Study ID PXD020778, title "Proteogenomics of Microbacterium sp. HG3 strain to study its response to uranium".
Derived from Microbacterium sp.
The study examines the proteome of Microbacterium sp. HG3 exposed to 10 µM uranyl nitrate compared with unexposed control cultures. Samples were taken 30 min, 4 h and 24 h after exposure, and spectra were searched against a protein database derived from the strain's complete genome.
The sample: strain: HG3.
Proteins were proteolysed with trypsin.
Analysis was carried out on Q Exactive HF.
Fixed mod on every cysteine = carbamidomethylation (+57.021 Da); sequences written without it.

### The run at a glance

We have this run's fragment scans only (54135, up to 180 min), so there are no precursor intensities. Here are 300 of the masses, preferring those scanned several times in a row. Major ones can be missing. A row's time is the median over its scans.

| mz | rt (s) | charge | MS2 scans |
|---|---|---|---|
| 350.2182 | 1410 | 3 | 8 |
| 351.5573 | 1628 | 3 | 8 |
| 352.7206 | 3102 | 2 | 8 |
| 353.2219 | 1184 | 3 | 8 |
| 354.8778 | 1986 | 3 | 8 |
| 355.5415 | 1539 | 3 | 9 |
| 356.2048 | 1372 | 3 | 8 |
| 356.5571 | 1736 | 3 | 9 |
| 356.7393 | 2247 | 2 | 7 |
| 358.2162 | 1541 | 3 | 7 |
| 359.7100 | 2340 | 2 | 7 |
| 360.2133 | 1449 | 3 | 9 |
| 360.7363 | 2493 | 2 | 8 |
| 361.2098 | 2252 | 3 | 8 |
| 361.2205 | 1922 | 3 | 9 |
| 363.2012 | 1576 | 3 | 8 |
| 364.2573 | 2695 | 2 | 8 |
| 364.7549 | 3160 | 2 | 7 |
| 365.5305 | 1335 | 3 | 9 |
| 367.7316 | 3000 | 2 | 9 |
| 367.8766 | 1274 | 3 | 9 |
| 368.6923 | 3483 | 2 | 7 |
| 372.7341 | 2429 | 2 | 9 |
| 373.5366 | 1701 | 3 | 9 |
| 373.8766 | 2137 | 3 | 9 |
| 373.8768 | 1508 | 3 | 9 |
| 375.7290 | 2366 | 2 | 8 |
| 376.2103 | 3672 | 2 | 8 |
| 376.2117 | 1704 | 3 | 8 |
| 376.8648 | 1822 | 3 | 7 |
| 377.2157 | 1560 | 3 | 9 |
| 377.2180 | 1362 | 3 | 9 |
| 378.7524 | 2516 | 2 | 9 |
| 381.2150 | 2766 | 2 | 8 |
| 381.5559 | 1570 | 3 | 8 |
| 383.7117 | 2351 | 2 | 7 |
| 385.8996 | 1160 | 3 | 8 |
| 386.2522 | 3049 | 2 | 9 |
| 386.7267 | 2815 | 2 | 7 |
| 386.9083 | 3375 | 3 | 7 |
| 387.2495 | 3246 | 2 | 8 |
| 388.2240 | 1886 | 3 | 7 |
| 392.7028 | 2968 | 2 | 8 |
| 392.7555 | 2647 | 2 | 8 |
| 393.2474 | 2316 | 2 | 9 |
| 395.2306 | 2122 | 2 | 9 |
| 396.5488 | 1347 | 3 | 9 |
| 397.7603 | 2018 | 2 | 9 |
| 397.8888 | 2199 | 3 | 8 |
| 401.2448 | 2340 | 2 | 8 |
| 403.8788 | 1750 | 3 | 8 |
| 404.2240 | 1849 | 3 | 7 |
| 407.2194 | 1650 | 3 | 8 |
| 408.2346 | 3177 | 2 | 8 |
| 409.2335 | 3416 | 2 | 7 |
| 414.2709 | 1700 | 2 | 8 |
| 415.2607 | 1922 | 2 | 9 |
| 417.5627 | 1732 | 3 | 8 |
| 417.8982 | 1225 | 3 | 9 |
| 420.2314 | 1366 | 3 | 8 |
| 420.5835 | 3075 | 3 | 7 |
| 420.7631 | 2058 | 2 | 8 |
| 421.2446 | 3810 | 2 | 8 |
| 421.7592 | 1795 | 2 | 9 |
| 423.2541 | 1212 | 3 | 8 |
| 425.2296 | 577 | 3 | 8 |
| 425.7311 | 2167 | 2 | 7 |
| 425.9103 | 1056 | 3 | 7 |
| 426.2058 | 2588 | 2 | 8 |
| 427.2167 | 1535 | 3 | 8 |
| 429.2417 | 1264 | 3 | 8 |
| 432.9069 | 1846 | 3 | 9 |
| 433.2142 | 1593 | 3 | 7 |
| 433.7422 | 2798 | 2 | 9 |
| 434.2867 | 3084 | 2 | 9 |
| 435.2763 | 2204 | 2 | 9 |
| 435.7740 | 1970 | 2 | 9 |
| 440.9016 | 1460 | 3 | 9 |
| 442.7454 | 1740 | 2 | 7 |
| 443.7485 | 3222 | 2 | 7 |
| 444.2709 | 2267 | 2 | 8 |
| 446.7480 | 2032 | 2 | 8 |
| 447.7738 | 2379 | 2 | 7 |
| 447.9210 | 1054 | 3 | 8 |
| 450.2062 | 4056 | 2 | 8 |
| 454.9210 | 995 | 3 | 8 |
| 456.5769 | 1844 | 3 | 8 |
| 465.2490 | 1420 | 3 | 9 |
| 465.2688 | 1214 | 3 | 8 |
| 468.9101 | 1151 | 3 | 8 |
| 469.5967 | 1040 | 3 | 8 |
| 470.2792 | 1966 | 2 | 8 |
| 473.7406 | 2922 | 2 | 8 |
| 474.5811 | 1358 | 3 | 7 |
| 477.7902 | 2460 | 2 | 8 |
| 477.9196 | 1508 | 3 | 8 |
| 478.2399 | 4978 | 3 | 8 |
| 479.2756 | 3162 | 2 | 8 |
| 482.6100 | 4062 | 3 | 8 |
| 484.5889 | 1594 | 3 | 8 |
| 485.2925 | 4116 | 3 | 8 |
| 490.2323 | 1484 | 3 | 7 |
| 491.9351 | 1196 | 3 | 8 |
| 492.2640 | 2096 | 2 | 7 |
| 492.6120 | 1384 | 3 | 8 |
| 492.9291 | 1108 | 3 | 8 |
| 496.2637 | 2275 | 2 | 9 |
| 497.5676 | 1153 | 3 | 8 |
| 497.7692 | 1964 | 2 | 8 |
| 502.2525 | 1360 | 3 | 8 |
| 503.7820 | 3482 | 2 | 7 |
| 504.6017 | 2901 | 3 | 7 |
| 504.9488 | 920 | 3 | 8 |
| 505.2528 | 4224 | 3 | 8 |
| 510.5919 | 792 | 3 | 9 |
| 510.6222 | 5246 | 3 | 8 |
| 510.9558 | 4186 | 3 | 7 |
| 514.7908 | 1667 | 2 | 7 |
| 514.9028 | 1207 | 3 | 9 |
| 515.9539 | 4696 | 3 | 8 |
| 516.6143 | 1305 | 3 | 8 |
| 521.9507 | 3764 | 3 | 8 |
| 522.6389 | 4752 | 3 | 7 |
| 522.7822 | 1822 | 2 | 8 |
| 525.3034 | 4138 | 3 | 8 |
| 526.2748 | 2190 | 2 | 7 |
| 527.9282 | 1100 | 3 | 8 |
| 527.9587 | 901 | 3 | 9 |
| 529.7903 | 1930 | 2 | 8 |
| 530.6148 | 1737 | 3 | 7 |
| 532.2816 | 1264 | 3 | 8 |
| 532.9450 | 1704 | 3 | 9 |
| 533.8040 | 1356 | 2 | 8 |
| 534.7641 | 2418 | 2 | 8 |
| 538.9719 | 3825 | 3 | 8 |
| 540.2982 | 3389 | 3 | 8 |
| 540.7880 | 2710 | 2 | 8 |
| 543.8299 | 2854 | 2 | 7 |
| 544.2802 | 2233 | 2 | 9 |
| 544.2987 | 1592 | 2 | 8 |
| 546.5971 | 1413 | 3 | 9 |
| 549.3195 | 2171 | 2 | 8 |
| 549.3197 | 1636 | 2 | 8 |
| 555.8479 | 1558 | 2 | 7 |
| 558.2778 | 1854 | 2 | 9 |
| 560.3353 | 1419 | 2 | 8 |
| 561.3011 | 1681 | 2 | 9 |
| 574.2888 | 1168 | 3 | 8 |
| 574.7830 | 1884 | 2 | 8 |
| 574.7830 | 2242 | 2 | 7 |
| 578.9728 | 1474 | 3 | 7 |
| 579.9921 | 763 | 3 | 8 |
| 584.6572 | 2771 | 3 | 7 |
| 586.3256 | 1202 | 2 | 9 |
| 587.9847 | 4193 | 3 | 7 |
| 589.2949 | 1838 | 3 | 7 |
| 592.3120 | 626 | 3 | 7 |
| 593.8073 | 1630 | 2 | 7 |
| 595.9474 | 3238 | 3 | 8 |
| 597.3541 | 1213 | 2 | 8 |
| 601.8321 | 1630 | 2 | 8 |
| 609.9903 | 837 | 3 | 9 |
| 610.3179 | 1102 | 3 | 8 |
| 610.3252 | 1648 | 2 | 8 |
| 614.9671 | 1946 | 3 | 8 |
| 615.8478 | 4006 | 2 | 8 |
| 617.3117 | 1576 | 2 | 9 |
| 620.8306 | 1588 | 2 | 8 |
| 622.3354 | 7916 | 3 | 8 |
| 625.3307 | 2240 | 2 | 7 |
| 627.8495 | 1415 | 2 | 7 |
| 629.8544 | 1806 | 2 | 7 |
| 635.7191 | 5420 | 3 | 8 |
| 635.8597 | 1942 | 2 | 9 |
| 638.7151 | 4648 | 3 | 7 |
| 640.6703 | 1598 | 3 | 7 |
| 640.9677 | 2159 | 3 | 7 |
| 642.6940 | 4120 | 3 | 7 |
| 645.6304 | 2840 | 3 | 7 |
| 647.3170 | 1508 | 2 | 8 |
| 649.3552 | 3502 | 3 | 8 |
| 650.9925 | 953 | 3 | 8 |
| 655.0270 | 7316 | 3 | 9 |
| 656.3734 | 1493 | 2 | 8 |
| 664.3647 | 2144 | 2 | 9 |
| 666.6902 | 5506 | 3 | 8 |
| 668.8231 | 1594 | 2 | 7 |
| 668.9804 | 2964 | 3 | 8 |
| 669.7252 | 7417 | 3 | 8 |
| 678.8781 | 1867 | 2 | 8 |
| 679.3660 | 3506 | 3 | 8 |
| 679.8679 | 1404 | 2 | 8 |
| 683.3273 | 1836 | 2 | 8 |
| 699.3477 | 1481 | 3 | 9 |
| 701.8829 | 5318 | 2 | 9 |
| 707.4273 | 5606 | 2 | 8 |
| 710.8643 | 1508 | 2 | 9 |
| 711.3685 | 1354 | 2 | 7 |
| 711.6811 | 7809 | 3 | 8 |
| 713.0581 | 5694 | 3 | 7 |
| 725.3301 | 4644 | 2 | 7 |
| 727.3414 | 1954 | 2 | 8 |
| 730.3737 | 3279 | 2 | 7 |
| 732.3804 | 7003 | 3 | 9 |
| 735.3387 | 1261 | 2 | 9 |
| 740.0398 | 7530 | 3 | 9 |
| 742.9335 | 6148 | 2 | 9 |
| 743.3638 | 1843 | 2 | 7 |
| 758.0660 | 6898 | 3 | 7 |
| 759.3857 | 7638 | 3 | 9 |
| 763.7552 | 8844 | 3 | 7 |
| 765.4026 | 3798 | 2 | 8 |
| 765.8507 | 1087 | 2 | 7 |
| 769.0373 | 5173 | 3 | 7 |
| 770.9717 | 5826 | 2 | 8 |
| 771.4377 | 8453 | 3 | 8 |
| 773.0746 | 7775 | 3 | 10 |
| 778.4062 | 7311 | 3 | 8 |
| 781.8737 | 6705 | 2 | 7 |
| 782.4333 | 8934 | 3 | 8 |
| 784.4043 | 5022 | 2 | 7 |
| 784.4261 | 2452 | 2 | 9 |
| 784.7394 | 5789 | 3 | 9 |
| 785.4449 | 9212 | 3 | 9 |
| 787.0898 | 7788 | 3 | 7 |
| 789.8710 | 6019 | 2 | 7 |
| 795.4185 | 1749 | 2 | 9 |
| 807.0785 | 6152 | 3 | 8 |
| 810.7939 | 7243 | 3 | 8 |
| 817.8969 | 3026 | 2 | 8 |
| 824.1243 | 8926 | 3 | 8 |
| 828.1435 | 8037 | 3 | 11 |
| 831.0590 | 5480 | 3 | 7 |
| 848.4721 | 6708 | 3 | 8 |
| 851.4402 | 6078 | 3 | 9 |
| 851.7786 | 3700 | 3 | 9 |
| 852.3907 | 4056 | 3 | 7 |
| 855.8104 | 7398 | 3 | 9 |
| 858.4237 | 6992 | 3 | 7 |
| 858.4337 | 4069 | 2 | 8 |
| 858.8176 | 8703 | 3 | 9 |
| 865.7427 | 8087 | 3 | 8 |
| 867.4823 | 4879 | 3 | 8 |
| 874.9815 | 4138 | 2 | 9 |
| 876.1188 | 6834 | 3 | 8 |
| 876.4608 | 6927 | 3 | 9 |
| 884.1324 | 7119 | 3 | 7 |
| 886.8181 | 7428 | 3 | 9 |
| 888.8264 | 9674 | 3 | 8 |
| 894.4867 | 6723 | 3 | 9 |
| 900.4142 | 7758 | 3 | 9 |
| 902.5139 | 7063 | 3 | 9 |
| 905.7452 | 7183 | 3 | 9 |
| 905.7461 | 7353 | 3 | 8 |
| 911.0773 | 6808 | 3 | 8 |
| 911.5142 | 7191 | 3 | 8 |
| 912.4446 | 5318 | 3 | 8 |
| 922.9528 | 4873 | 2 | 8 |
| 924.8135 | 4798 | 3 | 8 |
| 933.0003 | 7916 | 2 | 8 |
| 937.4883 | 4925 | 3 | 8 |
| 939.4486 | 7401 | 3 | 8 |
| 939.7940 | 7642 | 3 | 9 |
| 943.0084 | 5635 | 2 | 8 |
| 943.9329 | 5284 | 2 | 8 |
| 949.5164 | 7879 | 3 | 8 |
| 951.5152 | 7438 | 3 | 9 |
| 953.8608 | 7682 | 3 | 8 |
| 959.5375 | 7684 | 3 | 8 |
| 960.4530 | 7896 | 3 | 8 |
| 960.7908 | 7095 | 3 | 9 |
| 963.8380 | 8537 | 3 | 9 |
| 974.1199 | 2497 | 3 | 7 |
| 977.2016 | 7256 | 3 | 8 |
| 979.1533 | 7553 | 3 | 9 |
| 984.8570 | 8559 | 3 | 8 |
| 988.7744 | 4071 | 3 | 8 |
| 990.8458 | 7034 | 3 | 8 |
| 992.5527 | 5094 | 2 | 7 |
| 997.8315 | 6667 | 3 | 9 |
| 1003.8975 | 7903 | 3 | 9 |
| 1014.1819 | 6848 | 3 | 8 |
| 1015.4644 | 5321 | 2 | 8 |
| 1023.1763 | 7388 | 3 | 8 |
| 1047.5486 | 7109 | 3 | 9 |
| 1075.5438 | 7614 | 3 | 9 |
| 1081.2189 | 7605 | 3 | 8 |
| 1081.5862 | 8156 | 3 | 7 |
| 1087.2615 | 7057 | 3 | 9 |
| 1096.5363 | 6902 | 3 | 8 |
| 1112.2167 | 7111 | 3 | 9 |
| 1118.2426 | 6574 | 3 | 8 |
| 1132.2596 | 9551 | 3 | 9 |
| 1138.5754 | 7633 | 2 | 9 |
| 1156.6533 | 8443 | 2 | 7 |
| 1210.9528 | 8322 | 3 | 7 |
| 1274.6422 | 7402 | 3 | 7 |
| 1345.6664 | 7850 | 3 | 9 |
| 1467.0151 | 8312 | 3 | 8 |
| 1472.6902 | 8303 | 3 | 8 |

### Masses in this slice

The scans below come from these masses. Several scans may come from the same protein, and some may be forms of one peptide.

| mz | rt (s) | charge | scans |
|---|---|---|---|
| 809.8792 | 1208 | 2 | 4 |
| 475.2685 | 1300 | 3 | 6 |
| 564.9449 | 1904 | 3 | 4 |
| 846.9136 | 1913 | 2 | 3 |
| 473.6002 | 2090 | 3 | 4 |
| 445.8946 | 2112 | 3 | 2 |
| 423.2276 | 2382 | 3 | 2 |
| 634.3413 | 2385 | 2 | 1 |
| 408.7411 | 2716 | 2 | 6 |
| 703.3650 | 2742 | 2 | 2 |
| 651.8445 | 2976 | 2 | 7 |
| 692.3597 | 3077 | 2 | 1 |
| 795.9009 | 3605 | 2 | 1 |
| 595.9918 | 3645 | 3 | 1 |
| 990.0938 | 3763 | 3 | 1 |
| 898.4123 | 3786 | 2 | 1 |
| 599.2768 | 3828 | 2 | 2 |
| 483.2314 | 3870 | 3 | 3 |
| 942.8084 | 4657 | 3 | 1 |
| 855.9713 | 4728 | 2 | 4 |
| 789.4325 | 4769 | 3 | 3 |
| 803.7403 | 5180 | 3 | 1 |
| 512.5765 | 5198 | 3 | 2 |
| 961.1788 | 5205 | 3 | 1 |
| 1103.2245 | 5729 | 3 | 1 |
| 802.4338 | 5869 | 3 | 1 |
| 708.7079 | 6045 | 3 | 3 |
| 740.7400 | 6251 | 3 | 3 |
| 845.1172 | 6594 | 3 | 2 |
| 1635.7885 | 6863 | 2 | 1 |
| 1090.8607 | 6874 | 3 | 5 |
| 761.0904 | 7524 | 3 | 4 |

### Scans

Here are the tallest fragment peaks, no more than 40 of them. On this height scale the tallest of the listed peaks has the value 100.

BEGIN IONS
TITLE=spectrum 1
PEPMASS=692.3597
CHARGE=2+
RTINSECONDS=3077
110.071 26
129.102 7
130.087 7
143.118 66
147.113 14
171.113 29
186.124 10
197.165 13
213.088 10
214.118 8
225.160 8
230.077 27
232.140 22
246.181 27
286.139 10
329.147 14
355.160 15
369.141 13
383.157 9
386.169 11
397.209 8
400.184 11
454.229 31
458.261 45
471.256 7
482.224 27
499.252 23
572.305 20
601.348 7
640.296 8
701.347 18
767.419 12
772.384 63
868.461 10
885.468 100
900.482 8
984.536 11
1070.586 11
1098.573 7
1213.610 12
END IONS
Fragment ions: 885.468: y8, 143.118: a2, 772.384: y7, 458.261: y4, 171.113: b2, 230.077: internal DN, 482.224: b5-NH3, 246.181: y2, 499.252: b5, 572.305: y5, 701.347: y6, 147.113: y1, 329.147: internal DNV, 1213.610: y11, 984.536: y9, 400.184: b4, 286.139: b3, 213.088: internal PD, 186.124: internal NV-CO, 383.157: b4-NH3, 214.118: internal NV, 129.102: y1-H2O, 471.256: a5, 130.087: y1-NH3, 1098.573: y10
Likeliest peptide: GIDNVLAENPDVK - very strong

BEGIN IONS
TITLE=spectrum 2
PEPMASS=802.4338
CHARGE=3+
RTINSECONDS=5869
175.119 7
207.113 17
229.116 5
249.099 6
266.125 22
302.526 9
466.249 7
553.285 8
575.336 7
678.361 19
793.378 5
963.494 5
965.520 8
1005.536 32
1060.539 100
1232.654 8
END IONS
Fragment ions: 1060.539: y10, 1005.536: b9, 266.125: b2, 678.361: y6, 1232.654: b11, 175.119: y1, 575.336: b5, 249.099: b2-NH3, 793.378: y7, 963.494: y9, 229.116: internal LD
Likeliest peptide: HQPVITTLDINLPGIDGFEVAR - strong

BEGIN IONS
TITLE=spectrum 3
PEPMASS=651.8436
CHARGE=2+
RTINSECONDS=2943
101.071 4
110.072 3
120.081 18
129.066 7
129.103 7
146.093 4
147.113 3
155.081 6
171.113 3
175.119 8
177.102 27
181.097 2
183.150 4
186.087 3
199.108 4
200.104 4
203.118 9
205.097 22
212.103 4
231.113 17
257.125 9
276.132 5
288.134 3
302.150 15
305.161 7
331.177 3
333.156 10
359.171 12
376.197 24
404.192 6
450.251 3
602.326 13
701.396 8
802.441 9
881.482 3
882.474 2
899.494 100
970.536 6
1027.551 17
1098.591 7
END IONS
Fragment ions: 899.494: y8, 177.102: a2, 376.197: a5, 205.097: b2, 120.081: immonium F, 1027.551: y10, 602.326: y5, 333.156: b4, 802.441: y7, 701.396: y6, 175.119: y1, 1098.591: y11, 305.161: a4, 129.066: internal AG, 404.192: b5, 970.536: y9, 276.132: b3, 199.108: internal PT, 200.104: internal AGA, 101.071: immonium Q, 186.087: internal GQ, 171.113: internal PT-CO, 881.482: y8-H2O, 450.251: y8++, 181.097: internal PT-H2O, 882.474: y8-NH3
Likeliest peptide: GFAGAPTVGQLER - very strong

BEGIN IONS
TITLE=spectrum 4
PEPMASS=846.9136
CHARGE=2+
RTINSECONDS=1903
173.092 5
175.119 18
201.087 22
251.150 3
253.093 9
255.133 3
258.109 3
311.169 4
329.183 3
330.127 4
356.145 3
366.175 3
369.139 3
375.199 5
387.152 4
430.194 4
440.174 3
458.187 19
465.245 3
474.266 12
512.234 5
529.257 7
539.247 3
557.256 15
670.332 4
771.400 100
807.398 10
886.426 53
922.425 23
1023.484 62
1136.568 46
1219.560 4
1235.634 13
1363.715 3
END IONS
Fragment ions: 771.400: y7, 1023.484: y9, 886.426: y8, 1136.568: y10, 922.425: b9, 201.087: b2, 458.187: b5, 175.119: y1, 557.256: b6, 1235.634: y11, 474.266: y4, 807.398: b8, 253.093: internal HD, 529.257: a6, 173.092: a2, 375.199: y3, 330.127: b3, 387.152: b4, 1219.560: b12, 430.194: a5, 251.150: internal LH, 369.139: b4-H2O, 258.109: internal EGA, 539.247: b6-H2O, 465.245: internal VLHD, 440.174: b5-H2O, 366.175: internal LHD
Likeliest peptide: AEEGAVLHDPAEVAER - very strong

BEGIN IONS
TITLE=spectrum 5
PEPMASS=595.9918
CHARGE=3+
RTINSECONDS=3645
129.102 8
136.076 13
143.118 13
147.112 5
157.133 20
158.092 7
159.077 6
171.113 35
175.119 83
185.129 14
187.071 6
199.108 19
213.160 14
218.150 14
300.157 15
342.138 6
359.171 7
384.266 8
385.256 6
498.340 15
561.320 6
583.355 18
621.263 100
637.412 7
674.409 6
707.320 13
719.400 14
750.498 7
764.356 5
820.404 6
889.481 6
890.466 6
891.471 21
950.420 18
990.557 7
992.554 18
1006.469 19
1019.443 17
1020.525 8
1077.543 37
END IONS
Fragment ions: 621.263: b5, 175.119: y1, 583.355: y10++, 1019.443: b9, 498.340: y4, 384.266: y6++, 158.092: y1-NH3, 750.498: y6-NH3, 637.412: y5-NH3, 359.171: b3, 342.138: b3-NH3, 385.256: y3
Likeliest peptide: SDRFDPATEIRLPLR - strong

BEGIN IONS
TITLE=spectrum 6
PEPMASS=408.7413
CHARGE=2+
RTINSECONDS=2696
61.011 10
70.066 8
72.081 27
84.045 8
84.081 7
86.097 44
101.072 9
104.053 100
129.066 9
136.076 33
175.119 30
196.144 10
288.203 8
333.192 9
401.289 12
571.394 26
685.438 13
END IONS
Fragment ions: 104.053: immonium M, 86.097: immonium L/I, 175.119: y1, 571.394: y5, 685.438: y6, 401.289: y3, 288.203: y2
Likeliest peptide: MNGLLLR - very strong

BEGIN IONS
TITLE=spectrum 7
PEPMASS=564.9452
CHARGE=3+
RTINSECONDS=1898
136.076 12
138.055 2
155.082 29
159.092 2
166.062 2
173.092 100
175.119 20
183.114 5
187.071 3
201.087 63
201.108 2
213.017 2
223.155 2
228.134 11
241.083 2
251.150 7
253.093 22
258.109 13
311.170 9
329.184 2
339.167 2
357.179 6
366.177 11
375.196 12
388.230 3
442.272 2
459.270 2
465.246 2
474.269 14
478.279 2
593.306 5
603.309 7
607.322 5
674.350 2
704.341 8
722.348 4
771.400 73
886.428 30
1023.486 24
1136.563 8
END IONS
Same neutral mass as scan 4, at another charge and at about the same time. Shared peaks include that scan's b2, y1, y3, y4, y7, y8, y9 and y10.
Fragment ions: 173.092: a2, 771.400: y7, 201.087: b2, 886.428: y8, 1023.486: y9, 253.093: internal HD, 175.119: y1, 474.269: y4, 258.109: internal EGA, 375.196: y3, 366.177: internal LHD, 228.134: internal GAV, 1136.563: y10, 251.150: internal LH, 603.309: y5, 357.179: internal EGAV, 187.071: internal EG, 674.350: y6, 465.246: internal VLHD, 223.155: internal LH-CO
Likeliest peptide: AEEGAVLHDPAEVAER - very strong

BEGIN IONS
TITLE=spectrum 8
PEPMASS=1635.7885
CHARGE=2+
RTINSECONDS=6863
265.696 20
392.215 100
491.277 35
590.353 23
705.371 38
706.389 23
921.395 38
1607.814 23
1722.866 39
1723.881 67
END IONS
Fragment ions: 392.215: y4, 1723.881: y17 isotope, 1722.866: y17, 705.371: y7, 921.395: b9, 491.277: y5, 1607.814: y16, 590.353: y6
Likeliest peptide: TADAGDYNLGQELTVDGTFEAGQLVDVVGTSK - weak

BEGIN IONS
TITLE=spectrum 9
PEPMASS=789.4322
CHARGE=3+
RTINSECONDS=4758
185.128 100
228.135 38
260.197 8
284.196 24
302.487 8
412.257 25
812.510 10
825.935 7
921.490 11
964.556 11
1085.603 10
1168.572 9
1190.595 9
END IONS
Fragment ions: 185.128: b2, 228.135: internal VQ, 412.257: b4, 284.196: b3, 921.490: y16++, 1085.603: y9, 812.510: y6, 260.197: y2, 825.935: b16-NH3++
Likeliest peptide: AIVQLAADRDDLGSELRPWLK - strong

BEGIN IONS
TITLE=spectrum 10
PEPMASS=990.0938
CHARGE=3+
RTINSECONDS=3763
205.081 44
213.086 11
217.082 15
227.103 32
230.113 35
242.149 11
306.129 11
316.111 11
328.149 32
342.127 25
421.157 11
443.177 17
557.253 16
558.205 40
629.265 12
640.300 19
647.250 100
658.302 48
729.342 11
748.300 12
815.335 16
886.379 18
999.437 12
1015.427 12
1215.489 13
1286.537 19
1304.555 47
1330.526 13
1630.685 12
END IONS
Fragment ions: no assignments
Likeliest peptide: unknown

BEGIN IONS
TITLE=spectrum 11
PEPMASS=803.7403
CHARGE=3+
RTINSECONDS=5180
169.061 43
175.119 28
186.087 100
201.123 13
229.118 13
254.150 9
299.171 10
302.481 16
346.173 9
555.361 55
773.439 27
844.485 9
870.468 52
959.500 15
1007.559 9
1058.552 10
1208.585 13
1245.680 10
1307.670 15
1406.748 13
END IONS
Fragment ions: 186.087: b2, 870.468: y8, 169.061: b2-NH3, 175.119: y1, 1307.670: y12, 1406.748: y13, 229.118: internal LD, 201.123: internal LD-CO, 299.171: b3
Likeliest peptide: GQLDIDITM(+15.99)VVSNHPDLAEAVR - strong
Source protein: Formyltetrahydrofolate deformylase (purU, A0ACD4B4R7, Microbacterium maritypicum)

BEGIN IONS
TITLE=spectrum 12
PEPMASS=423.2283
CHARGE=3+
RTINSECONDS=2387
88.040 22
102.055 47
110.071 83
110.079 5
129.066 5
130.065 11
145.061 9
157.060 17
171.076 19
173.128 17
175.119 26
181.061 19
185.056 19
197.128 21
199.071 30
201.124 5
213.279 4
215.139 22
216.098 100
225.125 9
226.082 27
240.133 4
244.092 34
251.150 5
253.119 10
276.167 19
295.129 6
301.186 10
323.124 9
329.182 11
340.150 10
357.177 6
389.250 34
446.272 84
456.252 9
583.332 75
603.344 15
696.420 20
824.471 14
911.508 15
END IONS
Fragment ions: 216.098: a2, 446.272: y4, 110.071: immonium H, 583.332: y5, 102.055: immonium E, 244.092: b2, 389.250: y3, 226.082: b2-H2O, 175.119: y1, 215.139: internal LT, 197.128: internal LT-H2O, 696.420: y6, 276.167: y2, 173.128: internal LS-CO, 911.508: y9, 824.471: y8, 329.182: a3, 340.150: b3-NH3, 145.061: internal SG, 456.252: y9++, 357.177: b3, 251.150: internal LH, 201.124: internal LS, 129.066: internal GA
Likeliest peptide: NELSGALHGLTR - very strong

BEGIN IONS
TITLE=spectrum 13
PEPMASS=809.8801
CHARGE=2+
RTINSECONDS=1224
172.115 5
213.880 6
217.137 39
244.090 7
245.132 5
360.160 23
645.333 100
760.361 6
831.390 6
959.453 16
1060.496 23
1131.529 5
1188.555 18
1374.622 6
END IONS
Fragment ions: 645.333: y6, 217.137: a2, 1060.496: y10, 360.160: b3, 1188.555: y12, 959.453: y9, 244.090: internal DAG, 760.361: y7, 831.390: y8, 1374.622: y14, 1131.529: y11, 245.132: b2
Likeliest peptide: MIDAGATQADPGSTQR - very strong
Source protein: Solute-binding protein (MLI01_00560, A0A4Y4B0A1, Microbacterium maritypicum)

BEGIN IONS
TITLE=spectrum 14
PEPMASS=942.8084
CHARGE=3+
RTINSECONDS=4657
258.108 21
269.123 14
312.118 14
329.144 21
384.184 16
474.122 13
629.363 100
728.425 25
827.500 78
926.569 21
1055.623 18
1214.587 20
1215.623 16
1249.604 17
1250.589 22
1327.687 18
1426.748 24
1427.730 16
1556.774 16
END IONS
Fragment ions: 629.363: y7, 827.500: y9, 728.425: y8, 258.108: internal EQ, 926.569: y10, 1055.623: y11, 1249.604: b11
Likeliest peptide: DGEQLHHYLGVSSFAEEVVVPASGAVK isolated at M+1 - weak

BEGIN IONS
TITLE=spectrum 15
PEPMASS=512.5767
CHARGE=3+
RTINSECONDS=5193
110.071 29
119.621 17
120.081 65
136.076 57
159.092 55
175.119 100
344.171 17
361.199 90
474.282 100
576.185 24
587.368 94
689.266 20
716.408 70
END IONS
Fragment ions: 474.282: y3, 175.119: y1, 587.368: y4, 361.199: y2, 716.408: y5, 136.076: immonium Y, 159.092: immonium W, 110.071: immonium H, 576.185: b4, 689.266: b5, 344.171: y2-NH3
Likeliest peptide: YDHCLMELLWR - very strong
Source protein: Formyltetrahydrofolate deformylase (purU, A0ACD4B4R7, Microbacterium maritypicum)

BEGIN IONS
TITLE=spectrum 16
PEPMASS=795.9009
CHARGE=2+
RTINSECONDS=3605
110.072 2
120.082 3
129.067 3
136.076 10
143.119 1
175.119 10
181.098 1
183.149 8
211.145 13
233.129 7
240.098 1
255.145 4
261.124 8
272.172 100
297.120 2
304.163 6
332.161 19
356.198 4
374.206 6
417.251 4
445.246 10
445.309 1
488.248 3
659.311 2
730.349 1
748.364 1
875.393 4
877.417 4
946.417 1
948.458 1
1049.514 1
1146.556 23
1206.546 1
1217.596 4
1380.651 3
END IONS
Fragment ions: 272.172: y2, 1146.556: y12, 332.161: internal PYA, 211.145: b2, 445.246: b4, 136.076: immonium Y, 175.119: y1, 183.149: a2, 261.124: internal PY, 233.129: internal PY-CO, 374.206: b3, 417.251: a4, 255.145: y2-NH3, 356.198: b3-H2O, 1217.596: y13, 877.417: y9, 129.067: internal AG, 1380.651: y14, 120.082: immonium F, 488.248: internal PTAFA, 659.311: y7, 948.458: y10, 730.349: y8
Likeliest peptide: LPYAPTAFASAGGDPR - very strong

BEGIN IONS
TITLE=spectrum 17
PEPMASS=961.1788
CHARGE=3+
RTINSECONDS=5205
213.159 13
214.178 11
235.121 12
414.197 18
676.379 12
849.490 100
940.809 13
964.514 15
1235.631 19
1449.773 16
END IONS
Fragment ions: 849.490: y7, 1235.631: y11, 414.197: b5, 1449.773: y13, 964.514: y8, 213.159: internal LV
Likeliest peptide: STGPAPVALGTHPFVTIGDVDPHDLVLR - weak

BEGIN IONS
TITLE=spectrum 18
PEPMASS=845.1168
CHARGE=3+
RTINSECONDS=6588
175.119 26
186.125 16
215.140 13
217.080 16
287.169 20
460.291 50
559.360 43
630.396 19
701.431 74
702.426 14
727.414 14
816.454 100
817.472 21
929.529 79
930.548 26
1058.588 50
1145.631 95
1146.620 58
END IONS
Fragment ions: 816.454: y8, 1145.631: y11, 929.529: y9, 701.431: y7, 1058.588: y10, 460.291: y4, 559.360: y5, 175.119: y1, 287.169: b3, 630.396: y6, 217.080: internal SE, 186.125: internal GK, 727.414: b7, 215.140: internal TL
Likeliest peptide: TGKPMIVSTGMATLSEIDAAVTAIR - strong

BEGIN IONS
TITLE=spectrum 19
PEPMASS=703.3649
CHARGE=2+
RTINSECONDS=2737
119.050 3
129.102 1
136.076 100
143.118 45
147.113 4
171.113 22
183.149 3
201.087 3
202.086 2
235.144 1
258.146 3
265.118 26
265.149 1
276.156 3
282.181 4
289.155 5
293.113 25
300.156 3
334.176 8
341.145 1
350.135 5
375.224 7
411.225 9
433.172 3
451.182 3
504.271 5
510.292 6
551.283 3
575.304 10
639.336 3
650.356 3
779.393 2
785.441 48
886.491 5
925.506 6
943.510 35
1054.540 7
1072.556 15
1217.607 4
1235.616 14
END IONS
Fragment ions: 136.076: immonium Y, 785.441: y7, 143.118: a2, 943.510: y9, 265.118: internal YE-CO, 293.113: internal YE, 171.113: b2, 1072.556: y10, 1235.616: y11, 575.304: y5, 411.225: internal PIAE, 334.176: b3, 1054.540: y10-H2O, 375.224: y3, 925.506: y9-H2O, 510.292: internal PIAEV, 350.135: internal YEG, 886.491: y8, 504.271: y4, 282.181: internal PIA, 147.113: y1, 1217.607: y11-H2O, 276.156: y2, 639.336: internal PIAEVE, 258.146: y2-H2O, 451.182: internal YEGT, 300.156: internal AEV, 201.087: internal AE, 129.102: y1-H2O
Likeliest peptide: AVYEGTPIAEVEK - very strong

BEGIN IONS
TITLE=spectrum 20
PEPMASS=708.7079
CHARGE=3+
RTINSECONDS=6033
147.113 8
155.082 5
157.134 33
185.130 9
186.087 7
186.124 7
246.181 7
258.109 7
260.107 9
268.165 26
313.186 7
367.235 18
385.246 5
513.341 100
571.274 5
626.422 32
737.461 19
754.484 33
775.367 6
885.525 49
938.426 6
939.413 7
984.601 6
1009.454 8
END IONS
Fragment ions: no assignments
Likeliest peptide: no confident match

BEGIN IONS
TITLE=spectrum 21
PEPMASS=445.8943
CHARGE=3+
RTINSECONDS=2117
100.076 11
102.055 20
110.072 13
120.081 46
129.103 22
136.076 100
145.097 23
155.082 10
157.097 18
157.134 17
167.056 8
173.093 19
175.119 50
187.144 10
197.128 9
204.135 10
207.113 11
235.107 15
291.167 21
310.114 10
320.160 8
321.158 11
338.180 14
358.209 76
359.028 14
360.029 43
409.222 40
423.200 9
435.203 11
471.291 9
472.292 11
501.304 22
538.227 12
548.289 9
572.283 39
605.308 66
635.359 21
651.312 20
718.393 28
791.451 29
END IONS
Fragment ions: 136.076: immonium Y, 175.119: y1, 409.222: y3, 572.283: y4, 102.055: immonium E, 651.312: b6, 338.180: y2, 110.072: immonium H, 321.158: y2-NH3, 310.114: internal GHD, 423.200: b4
Likeliest peptide: IGHDVEIYAYR - very strong

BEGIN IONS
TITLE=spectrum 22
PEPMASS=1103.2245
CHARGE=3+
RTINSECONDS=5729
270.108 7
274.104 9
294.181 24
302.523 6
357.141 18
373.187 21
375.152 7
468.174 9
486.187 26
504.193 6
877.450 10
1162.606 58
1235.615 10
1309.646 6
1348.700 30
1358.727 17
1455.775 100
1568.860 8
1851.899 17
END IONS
Fragment ions: no assignments
Likeliest peptide: unidentified
Several fragments fit a peptide of similar m/z: SEGTEPFQVAAAGGHAEVLPPVPGYLEVELDK [z=3] - 274.104: b3, 375.152: b4, 504.193: b5, 1162.606: y10, 1358.727: y12, 1455.775: y13, 1568.860: y14, 1851.899: b19

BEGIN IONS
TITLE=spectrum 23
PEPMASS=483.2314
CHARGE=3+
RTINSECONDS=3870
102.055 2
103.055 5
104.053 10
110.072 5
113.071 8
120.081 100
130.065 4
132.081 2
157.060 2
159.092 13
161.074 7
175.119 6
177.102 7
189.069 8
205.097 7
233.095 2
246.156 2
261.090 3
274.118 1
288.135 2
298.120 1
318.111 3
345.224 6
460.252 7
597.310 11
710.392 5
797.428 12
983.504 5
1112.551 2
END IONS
Fragment ions: 120.081: immonium F, 159.092: immonium W, 797.428: y7, 597.310: y5, 104.053: immonium M, 189.069: internal GM, 205.097: b2, 460.252: y4, 161.074: internal GM-CO, 177.102: a2, 345.224: y3, 175.119: y1, 710.392: y6, 983.504: y8, 110.072: immonium H, 318.111: internal GME, 261.090: internal ME, 1112.551: y9, 233.095: internal ME-CO, 246.156: y2, 102.055: immonium E, 274.118: internal WS
Likeliest peptide: FGMEWSLHDVAR - very strong
Source protein: Formyltetrahydrofolate deformylase (purU, A0ACD4B4R7, Microbacterium maritypicum)

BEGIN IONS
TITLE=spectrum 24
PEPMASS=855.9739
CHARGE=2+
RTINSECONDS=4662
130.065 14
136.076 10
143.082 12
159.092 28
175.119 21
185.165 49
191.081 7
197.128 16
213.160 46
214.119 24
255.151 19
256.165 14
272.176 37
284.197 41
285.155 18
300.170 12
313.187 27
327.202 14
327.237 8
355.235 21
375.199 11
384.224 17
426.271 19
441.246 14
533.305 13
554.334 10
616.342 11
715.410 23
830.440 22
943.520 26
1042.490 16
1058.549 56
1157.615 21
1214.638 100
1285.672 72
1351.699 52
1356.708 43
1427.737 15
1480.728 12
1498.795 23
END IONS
Fragment ions: 1214.638: y11, 1285.672: y12, 1058.549: y9, 185.165: a2, 213.160: b2, 1356.708: y13, 284.197: b3, 313.187: internal LQA, 943.520: y8, 214.119: internal AAA, 715.410: y6, 1498.795: y15, 830.440: y7, 1157.615: y10, 175.119: y1, 355.235: b4, 426.271: b5, 285.155: internal AAAA, 1427.737: y14, 327.202: internal IAAA, 256.165: internal IAA, 143.082: internal AA, 375.199: y3, 616.342: y5, 554.334: b7, 327.237: a4
Likeliest peptide: VIAAAAGVDIDVLQAER - very strong

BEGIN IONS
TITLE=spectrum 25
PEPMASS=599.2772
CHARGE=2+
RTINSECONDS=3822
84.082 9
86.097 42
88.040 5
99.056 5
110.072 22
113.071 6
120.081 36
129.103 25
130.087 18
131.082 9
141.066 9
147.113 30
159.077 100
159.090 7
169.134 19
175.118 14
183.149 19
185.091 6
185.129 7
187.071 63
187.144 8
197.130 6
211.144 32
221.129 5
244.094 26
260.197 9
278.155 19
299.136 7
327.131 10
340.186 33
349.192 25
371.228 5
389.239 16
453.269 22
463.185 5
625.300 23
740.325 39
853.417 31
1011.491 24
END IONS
Fragment ions: 159.077: a2, 187.071: b2, 86.097: immonium L/I, 740.325: y6, 120.081: immonium F, 853.417: y7, 147.113: y1, 244.094: b3, 349.192: y3, 129.103: y1-H2O, 1011.491: y9, 625.300: y5, 278.155: y2, 130.087: y1-NH3, 327.131: b4-H2O, 84.082: immonium K-NH3, 463.185: internal DFEA, 88.040: a1
Likeliest peptide: DAGTLDFEAMK - very strong

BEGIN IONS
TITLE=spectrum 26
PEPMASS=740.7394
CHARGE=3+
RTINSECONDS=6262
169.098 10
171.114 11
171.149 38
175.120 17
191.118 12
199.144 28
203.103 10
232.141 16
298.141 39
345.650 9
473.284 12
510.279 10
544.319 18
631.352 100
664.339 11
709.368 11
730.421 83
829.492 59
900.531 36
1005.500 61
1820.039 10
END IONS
Fragment ions: 631.352: y6, 730.421: y7, 829.492: y8, 298.141: internal PAE, 171.149: internal VV-CO, 900.531: y9, 199.144: internal VV, 544.319: y5, 175.120: y1, 232.141: y2, 473.284: y4, 171.114: internal AV, 203.103: b2, 169.098: internal PA
Likeliest peptide: TTPPFPAPTPAELAVVSAQLGR - strong
Source protein: DUF501 domain-containing protein (F6W70_05095, A0AAD3ZZR4, Microbacterium maritypicum)

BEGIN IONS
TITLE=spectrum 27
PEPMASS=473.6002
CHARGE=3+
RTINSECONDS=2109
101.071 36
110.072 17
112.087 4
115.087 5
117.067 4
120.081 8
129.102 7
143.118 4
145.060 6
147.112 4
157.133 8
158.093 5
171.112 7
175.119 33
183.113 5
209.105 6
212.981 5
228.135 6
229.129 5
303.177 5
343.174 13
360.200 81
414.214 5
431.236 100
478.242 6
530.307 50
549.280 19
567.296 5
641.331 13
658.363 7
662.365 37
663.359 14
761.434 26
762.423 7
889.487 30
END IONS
Fragment ions: 431.236: y5, 360.200: y4, 530.307: y6, 662.365: b7, 101.071: immonium Q, 175.119: y1, 889.487: b9, 761.434: b8, 549.280: b6, 110.072: immonium H, 343.174: y4-NH3, 641.331: y7-NH3, 658.363: y7, 171.112: internal VA, 478.242: b5, 228.135: internal VQ, 145.060: b2, 209.105: internal HA, 158.093: y1-NH3, 229.129: y2-NH3, 414.214: y5-NH3, 303.177: y3, 112.087: immonium R-NH3, 117.067: a2, 143.118: internal VA-CO
Likeliest peptide: SGPVHALVQVAGGAR - very strong
Source protein: SDR family oxidoreductase (NMQ05_11115, A0ACD4B2B6, Microbacterium maritypicum)

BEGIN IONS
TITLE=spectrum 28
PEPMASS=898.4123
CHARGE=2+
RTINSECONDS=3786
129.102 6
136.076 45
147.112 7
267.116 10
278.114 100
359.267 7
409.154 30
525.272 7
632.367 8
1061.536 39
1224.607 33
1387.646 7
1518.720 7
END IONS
Fragment ions: 278.114: b2, 136.076: immonium Y, 1061.536: y11, 1224.607: y12, 409.154: b3, 632.367: y6, 1518.720: y14, 147.112: y1, 359.267: y3, 129.102: y1-H2O
Likeliest peptide: YNMYYGGVTDGDTIVK - strong

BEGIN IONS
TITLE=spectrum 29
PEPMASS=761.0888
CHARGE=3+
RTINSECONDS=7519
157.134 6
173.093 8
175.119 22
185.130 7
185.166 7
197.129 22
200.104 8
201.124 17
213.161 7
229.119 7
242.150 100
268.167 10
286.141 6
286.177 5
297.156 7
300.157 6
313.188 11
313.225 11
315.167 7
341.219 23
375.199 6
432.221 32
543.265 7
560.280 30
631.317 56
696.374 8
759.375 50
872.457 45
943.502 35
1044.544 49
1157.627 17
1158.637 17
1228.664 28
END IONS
Fragment ions: 242.150: b3, 631.317: y6, 759.375: y7, 1044.544: y10, 872.457: y8, 943.502: y9, 432.221: y4, 560.280: y5, 1228.664: y12, 341.219: b4, 175.119: y1, 201.124: internal TV, 1158.637: y11 isotope, 1157.627: y11, 313.225: a4, 313.188: internal AIQ, 268.167: internal AIT-H2O, 200.104: internal QA, 173.093: internal TA, 315.167: internal VNT, 213.161: internal LV, 185.166: internal LV-CO, 185.130: internal AL, 229.119: internal DI, 297.156: internal VNT-H2O, 157.134: internal AL-CO, 300.157: internal ADI, 286.141: internal VAD, 375.199: y3, 286.177: internal AIT
Likeliest peptide: GALVADIVNTVAITAIQAQGAER - very strong

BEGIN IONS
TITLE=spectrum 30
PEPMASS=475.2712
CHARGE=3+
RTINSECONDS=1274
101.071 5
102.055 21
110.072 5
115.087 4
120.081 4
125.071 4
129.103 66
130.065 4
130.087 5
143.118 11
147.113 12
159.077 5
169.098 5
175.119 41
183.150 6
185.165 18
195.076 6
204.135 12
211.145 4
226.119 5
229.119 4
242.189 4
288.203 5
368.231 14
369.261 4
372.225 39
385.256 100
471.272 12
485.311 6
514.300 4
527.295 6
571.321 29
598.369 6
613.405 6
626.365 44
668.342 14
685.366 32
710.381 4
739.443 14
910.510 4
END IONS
Fragment ions: 385.256: y3, 626.365: b5, 175.119: y1, 685.366: y6, 571.321: y5, 102.055: immonium E, 185.165: a2, 668.342: y6-NH3, 368.231: y3-NH3, 739.443: b6, 183.150: internal PI-CO, 598.369: a5, 527.295: internal LRQE, 101.071: immonium Q, 288.203: y2, 211.145: internal PI, 910.510: b8, 514.300: y4, 369.261: b3
Likeliest peptide: VLRQELNGEPIR - very strong
Source protein: SDR family oxidoreductase (NMQ05_11115, A0ACD4B2B6, Microbacterium maritypicum)

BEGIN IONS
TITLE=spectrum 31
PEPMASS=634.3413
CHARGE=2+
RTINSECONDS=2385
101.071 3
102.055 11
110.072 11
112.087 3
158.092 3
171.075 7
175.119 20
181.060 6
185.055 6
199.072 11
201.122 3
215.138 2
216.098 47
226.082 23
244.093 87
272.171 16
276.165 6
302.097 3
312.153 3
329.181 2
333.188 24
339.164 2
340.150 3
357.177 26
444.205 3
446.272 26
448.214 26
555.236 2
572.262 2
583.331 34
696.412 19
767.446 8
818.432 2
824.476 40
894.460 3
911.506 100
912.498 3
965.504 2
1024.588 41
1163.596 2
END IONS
The same neutral mass as scan 12, in a different charge state and at about the same time. Recurring here: that scan's b3, y1, y2, y4, y5, y6, y8 and y9.
Fragment ions: 911.506: y9, 244.093: b2, 216.098: a2, 1024.588: y10, 824.476: y8, 583.331: y5, 357.177: b3, 446.272: y4, 226.082: b2-H2O, 175.119: y1, 696.412: y6, 110.072: immonium H, 102.055: immonium E, 767.446: y7, 276.165: y2, 201.122: internal LS, 340.150: b3-NH3, 444.205: b4, 158.092: y1-NH3, 112.087: immonium R-NH3, 339.164: b3-H2O, 329.181: a3, 215.138: internal LT, 572.262: b6, 555.236: b6-NH3
Likeliest peptide: NELSGALHGLTR - very strong

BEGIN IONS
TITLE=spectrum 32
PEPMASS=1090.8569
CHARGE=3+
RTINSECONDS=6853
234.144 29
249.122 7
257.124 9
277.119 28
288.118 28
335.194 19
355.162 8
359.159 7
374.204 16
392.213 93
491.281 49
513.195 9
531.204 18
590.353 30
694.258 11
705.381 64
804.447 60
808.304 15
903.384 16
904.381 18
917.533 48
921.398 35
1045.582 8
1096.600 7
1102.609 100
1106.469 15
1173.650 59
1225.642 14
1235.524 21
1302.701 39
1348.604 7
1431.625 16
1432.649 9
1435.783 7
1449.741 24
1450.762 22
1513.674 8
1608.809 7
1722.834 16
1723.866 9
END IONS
Fragment ions: 1102.609: y11, 392.213: y4, 705.381: y7, 804.447: y8, 1173.650: y12, 491.281: y5, 917.533: y9, 1302.701: y13, 921.398: b9, 590.353: y6, 234.144: y2, 277.119: internal FE, 288.118: b3, 1449.741: y14, 1235.524: b12, 335.194: y3, 904.381: b9-NH3, 531.204: b6, 374.204: y4-H2O, 1722.834: y17, 903.384: b9-H2O, 1431.625: b14-H2O, 1106.469: b11, 808.304: b8, 694.258: b7, 513.195: b6-H2O, 257.124: internal AGQ, 1432.649: b14-NH3, 1045.582: y10, 359.159: b4, 249.122: internal TF, 1348.604: b13
Likeliest peptide: TADAGDYNLGQELTVDGTFEAGQLVDVVGTSK - very strong

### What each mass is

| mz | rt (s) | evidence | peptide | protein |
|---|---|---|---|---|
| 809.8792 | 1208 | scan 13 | MIDAGATQADPGSTQR | Solute-binding protein (A0A4Y4B0A1) |
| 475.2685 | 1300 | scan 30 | VLRQELNGEPIR | SDR family oxidoreductase (A0ACD4B2B6) |
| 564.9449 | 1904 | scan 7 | AEEGAVLHDPAEVAER | - |
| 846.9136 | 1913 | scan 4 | AEEGAVLHDPAEVAER | - |
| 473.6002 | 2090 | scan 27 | SGPVHALVQVAGGAR | SDR family oxidoreductase (A0ACD4B2B6) |
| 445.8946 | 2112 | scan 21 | IGHDVEIYAYR | - |
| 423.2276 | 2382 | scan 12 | NELSGALHGLTR | - |
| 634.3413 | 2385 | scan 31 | NELSGALHGLTR | - |
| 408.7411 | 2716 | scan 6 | MNGLLLR | - |
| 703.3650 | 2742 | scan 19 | AVYEGTPIAEVEK | - |
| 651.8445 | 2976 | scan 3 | GFAGAPTVGQLER | - |
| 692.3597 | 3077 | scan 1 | GIDNVLAENPDVK | - |
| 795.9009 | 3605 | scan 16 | LPYAPTAFASAGGDPR | - |
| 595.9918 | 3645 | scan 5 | SDRFDPATEIRLPLR | - |
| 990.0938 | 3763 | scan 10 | unassigned | - |
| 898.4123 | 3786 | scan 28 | YNMYYGGVTDGDTIVK | - |
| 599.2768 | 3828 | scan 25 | DAGTLDFEAMK | - |
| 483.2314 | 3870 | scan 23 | FGMEWSLHDVAR | purU |
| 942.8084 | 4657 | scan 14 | DGEQLHHYLGVSSFAEEVVVPASGAVK isolated at M+1 (uncertain) | - |
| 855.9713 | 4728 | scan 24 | VIAAAAGVDIDVLQAER | - |
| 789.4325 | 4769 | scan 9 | AIVQLAADRDDLGSELRPWLK | - |
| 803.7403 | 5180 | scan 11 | GQLDIDITM(+15.99)VVSNHPDLAEAVR | purU |
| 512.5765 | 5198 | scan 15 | YDHCLMELLWR | purU |
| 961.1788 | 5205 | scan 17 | STGPAPVALGTHPFVTIGDVDPHDLVLR (uncertain) | - |
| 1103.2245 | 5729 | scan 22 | unassigned | - |
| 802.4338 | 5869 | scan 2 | HQPVITTLDINLPGIDGFEVAR | - |
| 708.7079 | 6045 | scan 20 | unassigned | - |
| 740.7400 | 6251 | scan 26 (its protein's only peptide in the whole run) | TTPPFPAPTPAELAVVSAQLGR | DUF501 domain-containing protein (A0AAD3ZZR4) (rests on one peptide) |
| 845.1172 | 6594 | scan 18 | TGKPMIVSTGMATLSEIDAAVTAIR | - |
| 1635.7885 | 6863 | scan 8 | TADAGDYNLGQELTVDGTFEAGQLVDVVGTSK (uncertain) | - |
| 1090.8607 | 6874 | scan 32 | TADAGDYNLGQELTVDGTFEAGQLVDVVGTSK | - |
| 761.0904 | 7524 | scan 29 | GALVADIVNTVAITAIQAQGAER | - |

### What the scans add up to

- Scans 11, 15 and 23: 3 peptides of Formyltetrahydrofolate deformylase (purU, A0ACD4B4R7, Microbacterium maritypicum). These scans cover residues 78-89, 100-110 and 114-135 of its 283 residues.
- Scans 27 and 30: 2 peptides of SDR family oxidoreductase (NMQ05_11115, A0ACD4B2B6, Microbacterium maritypicum). These scans cover residues 72-86 and 164-175 of its 260 residues.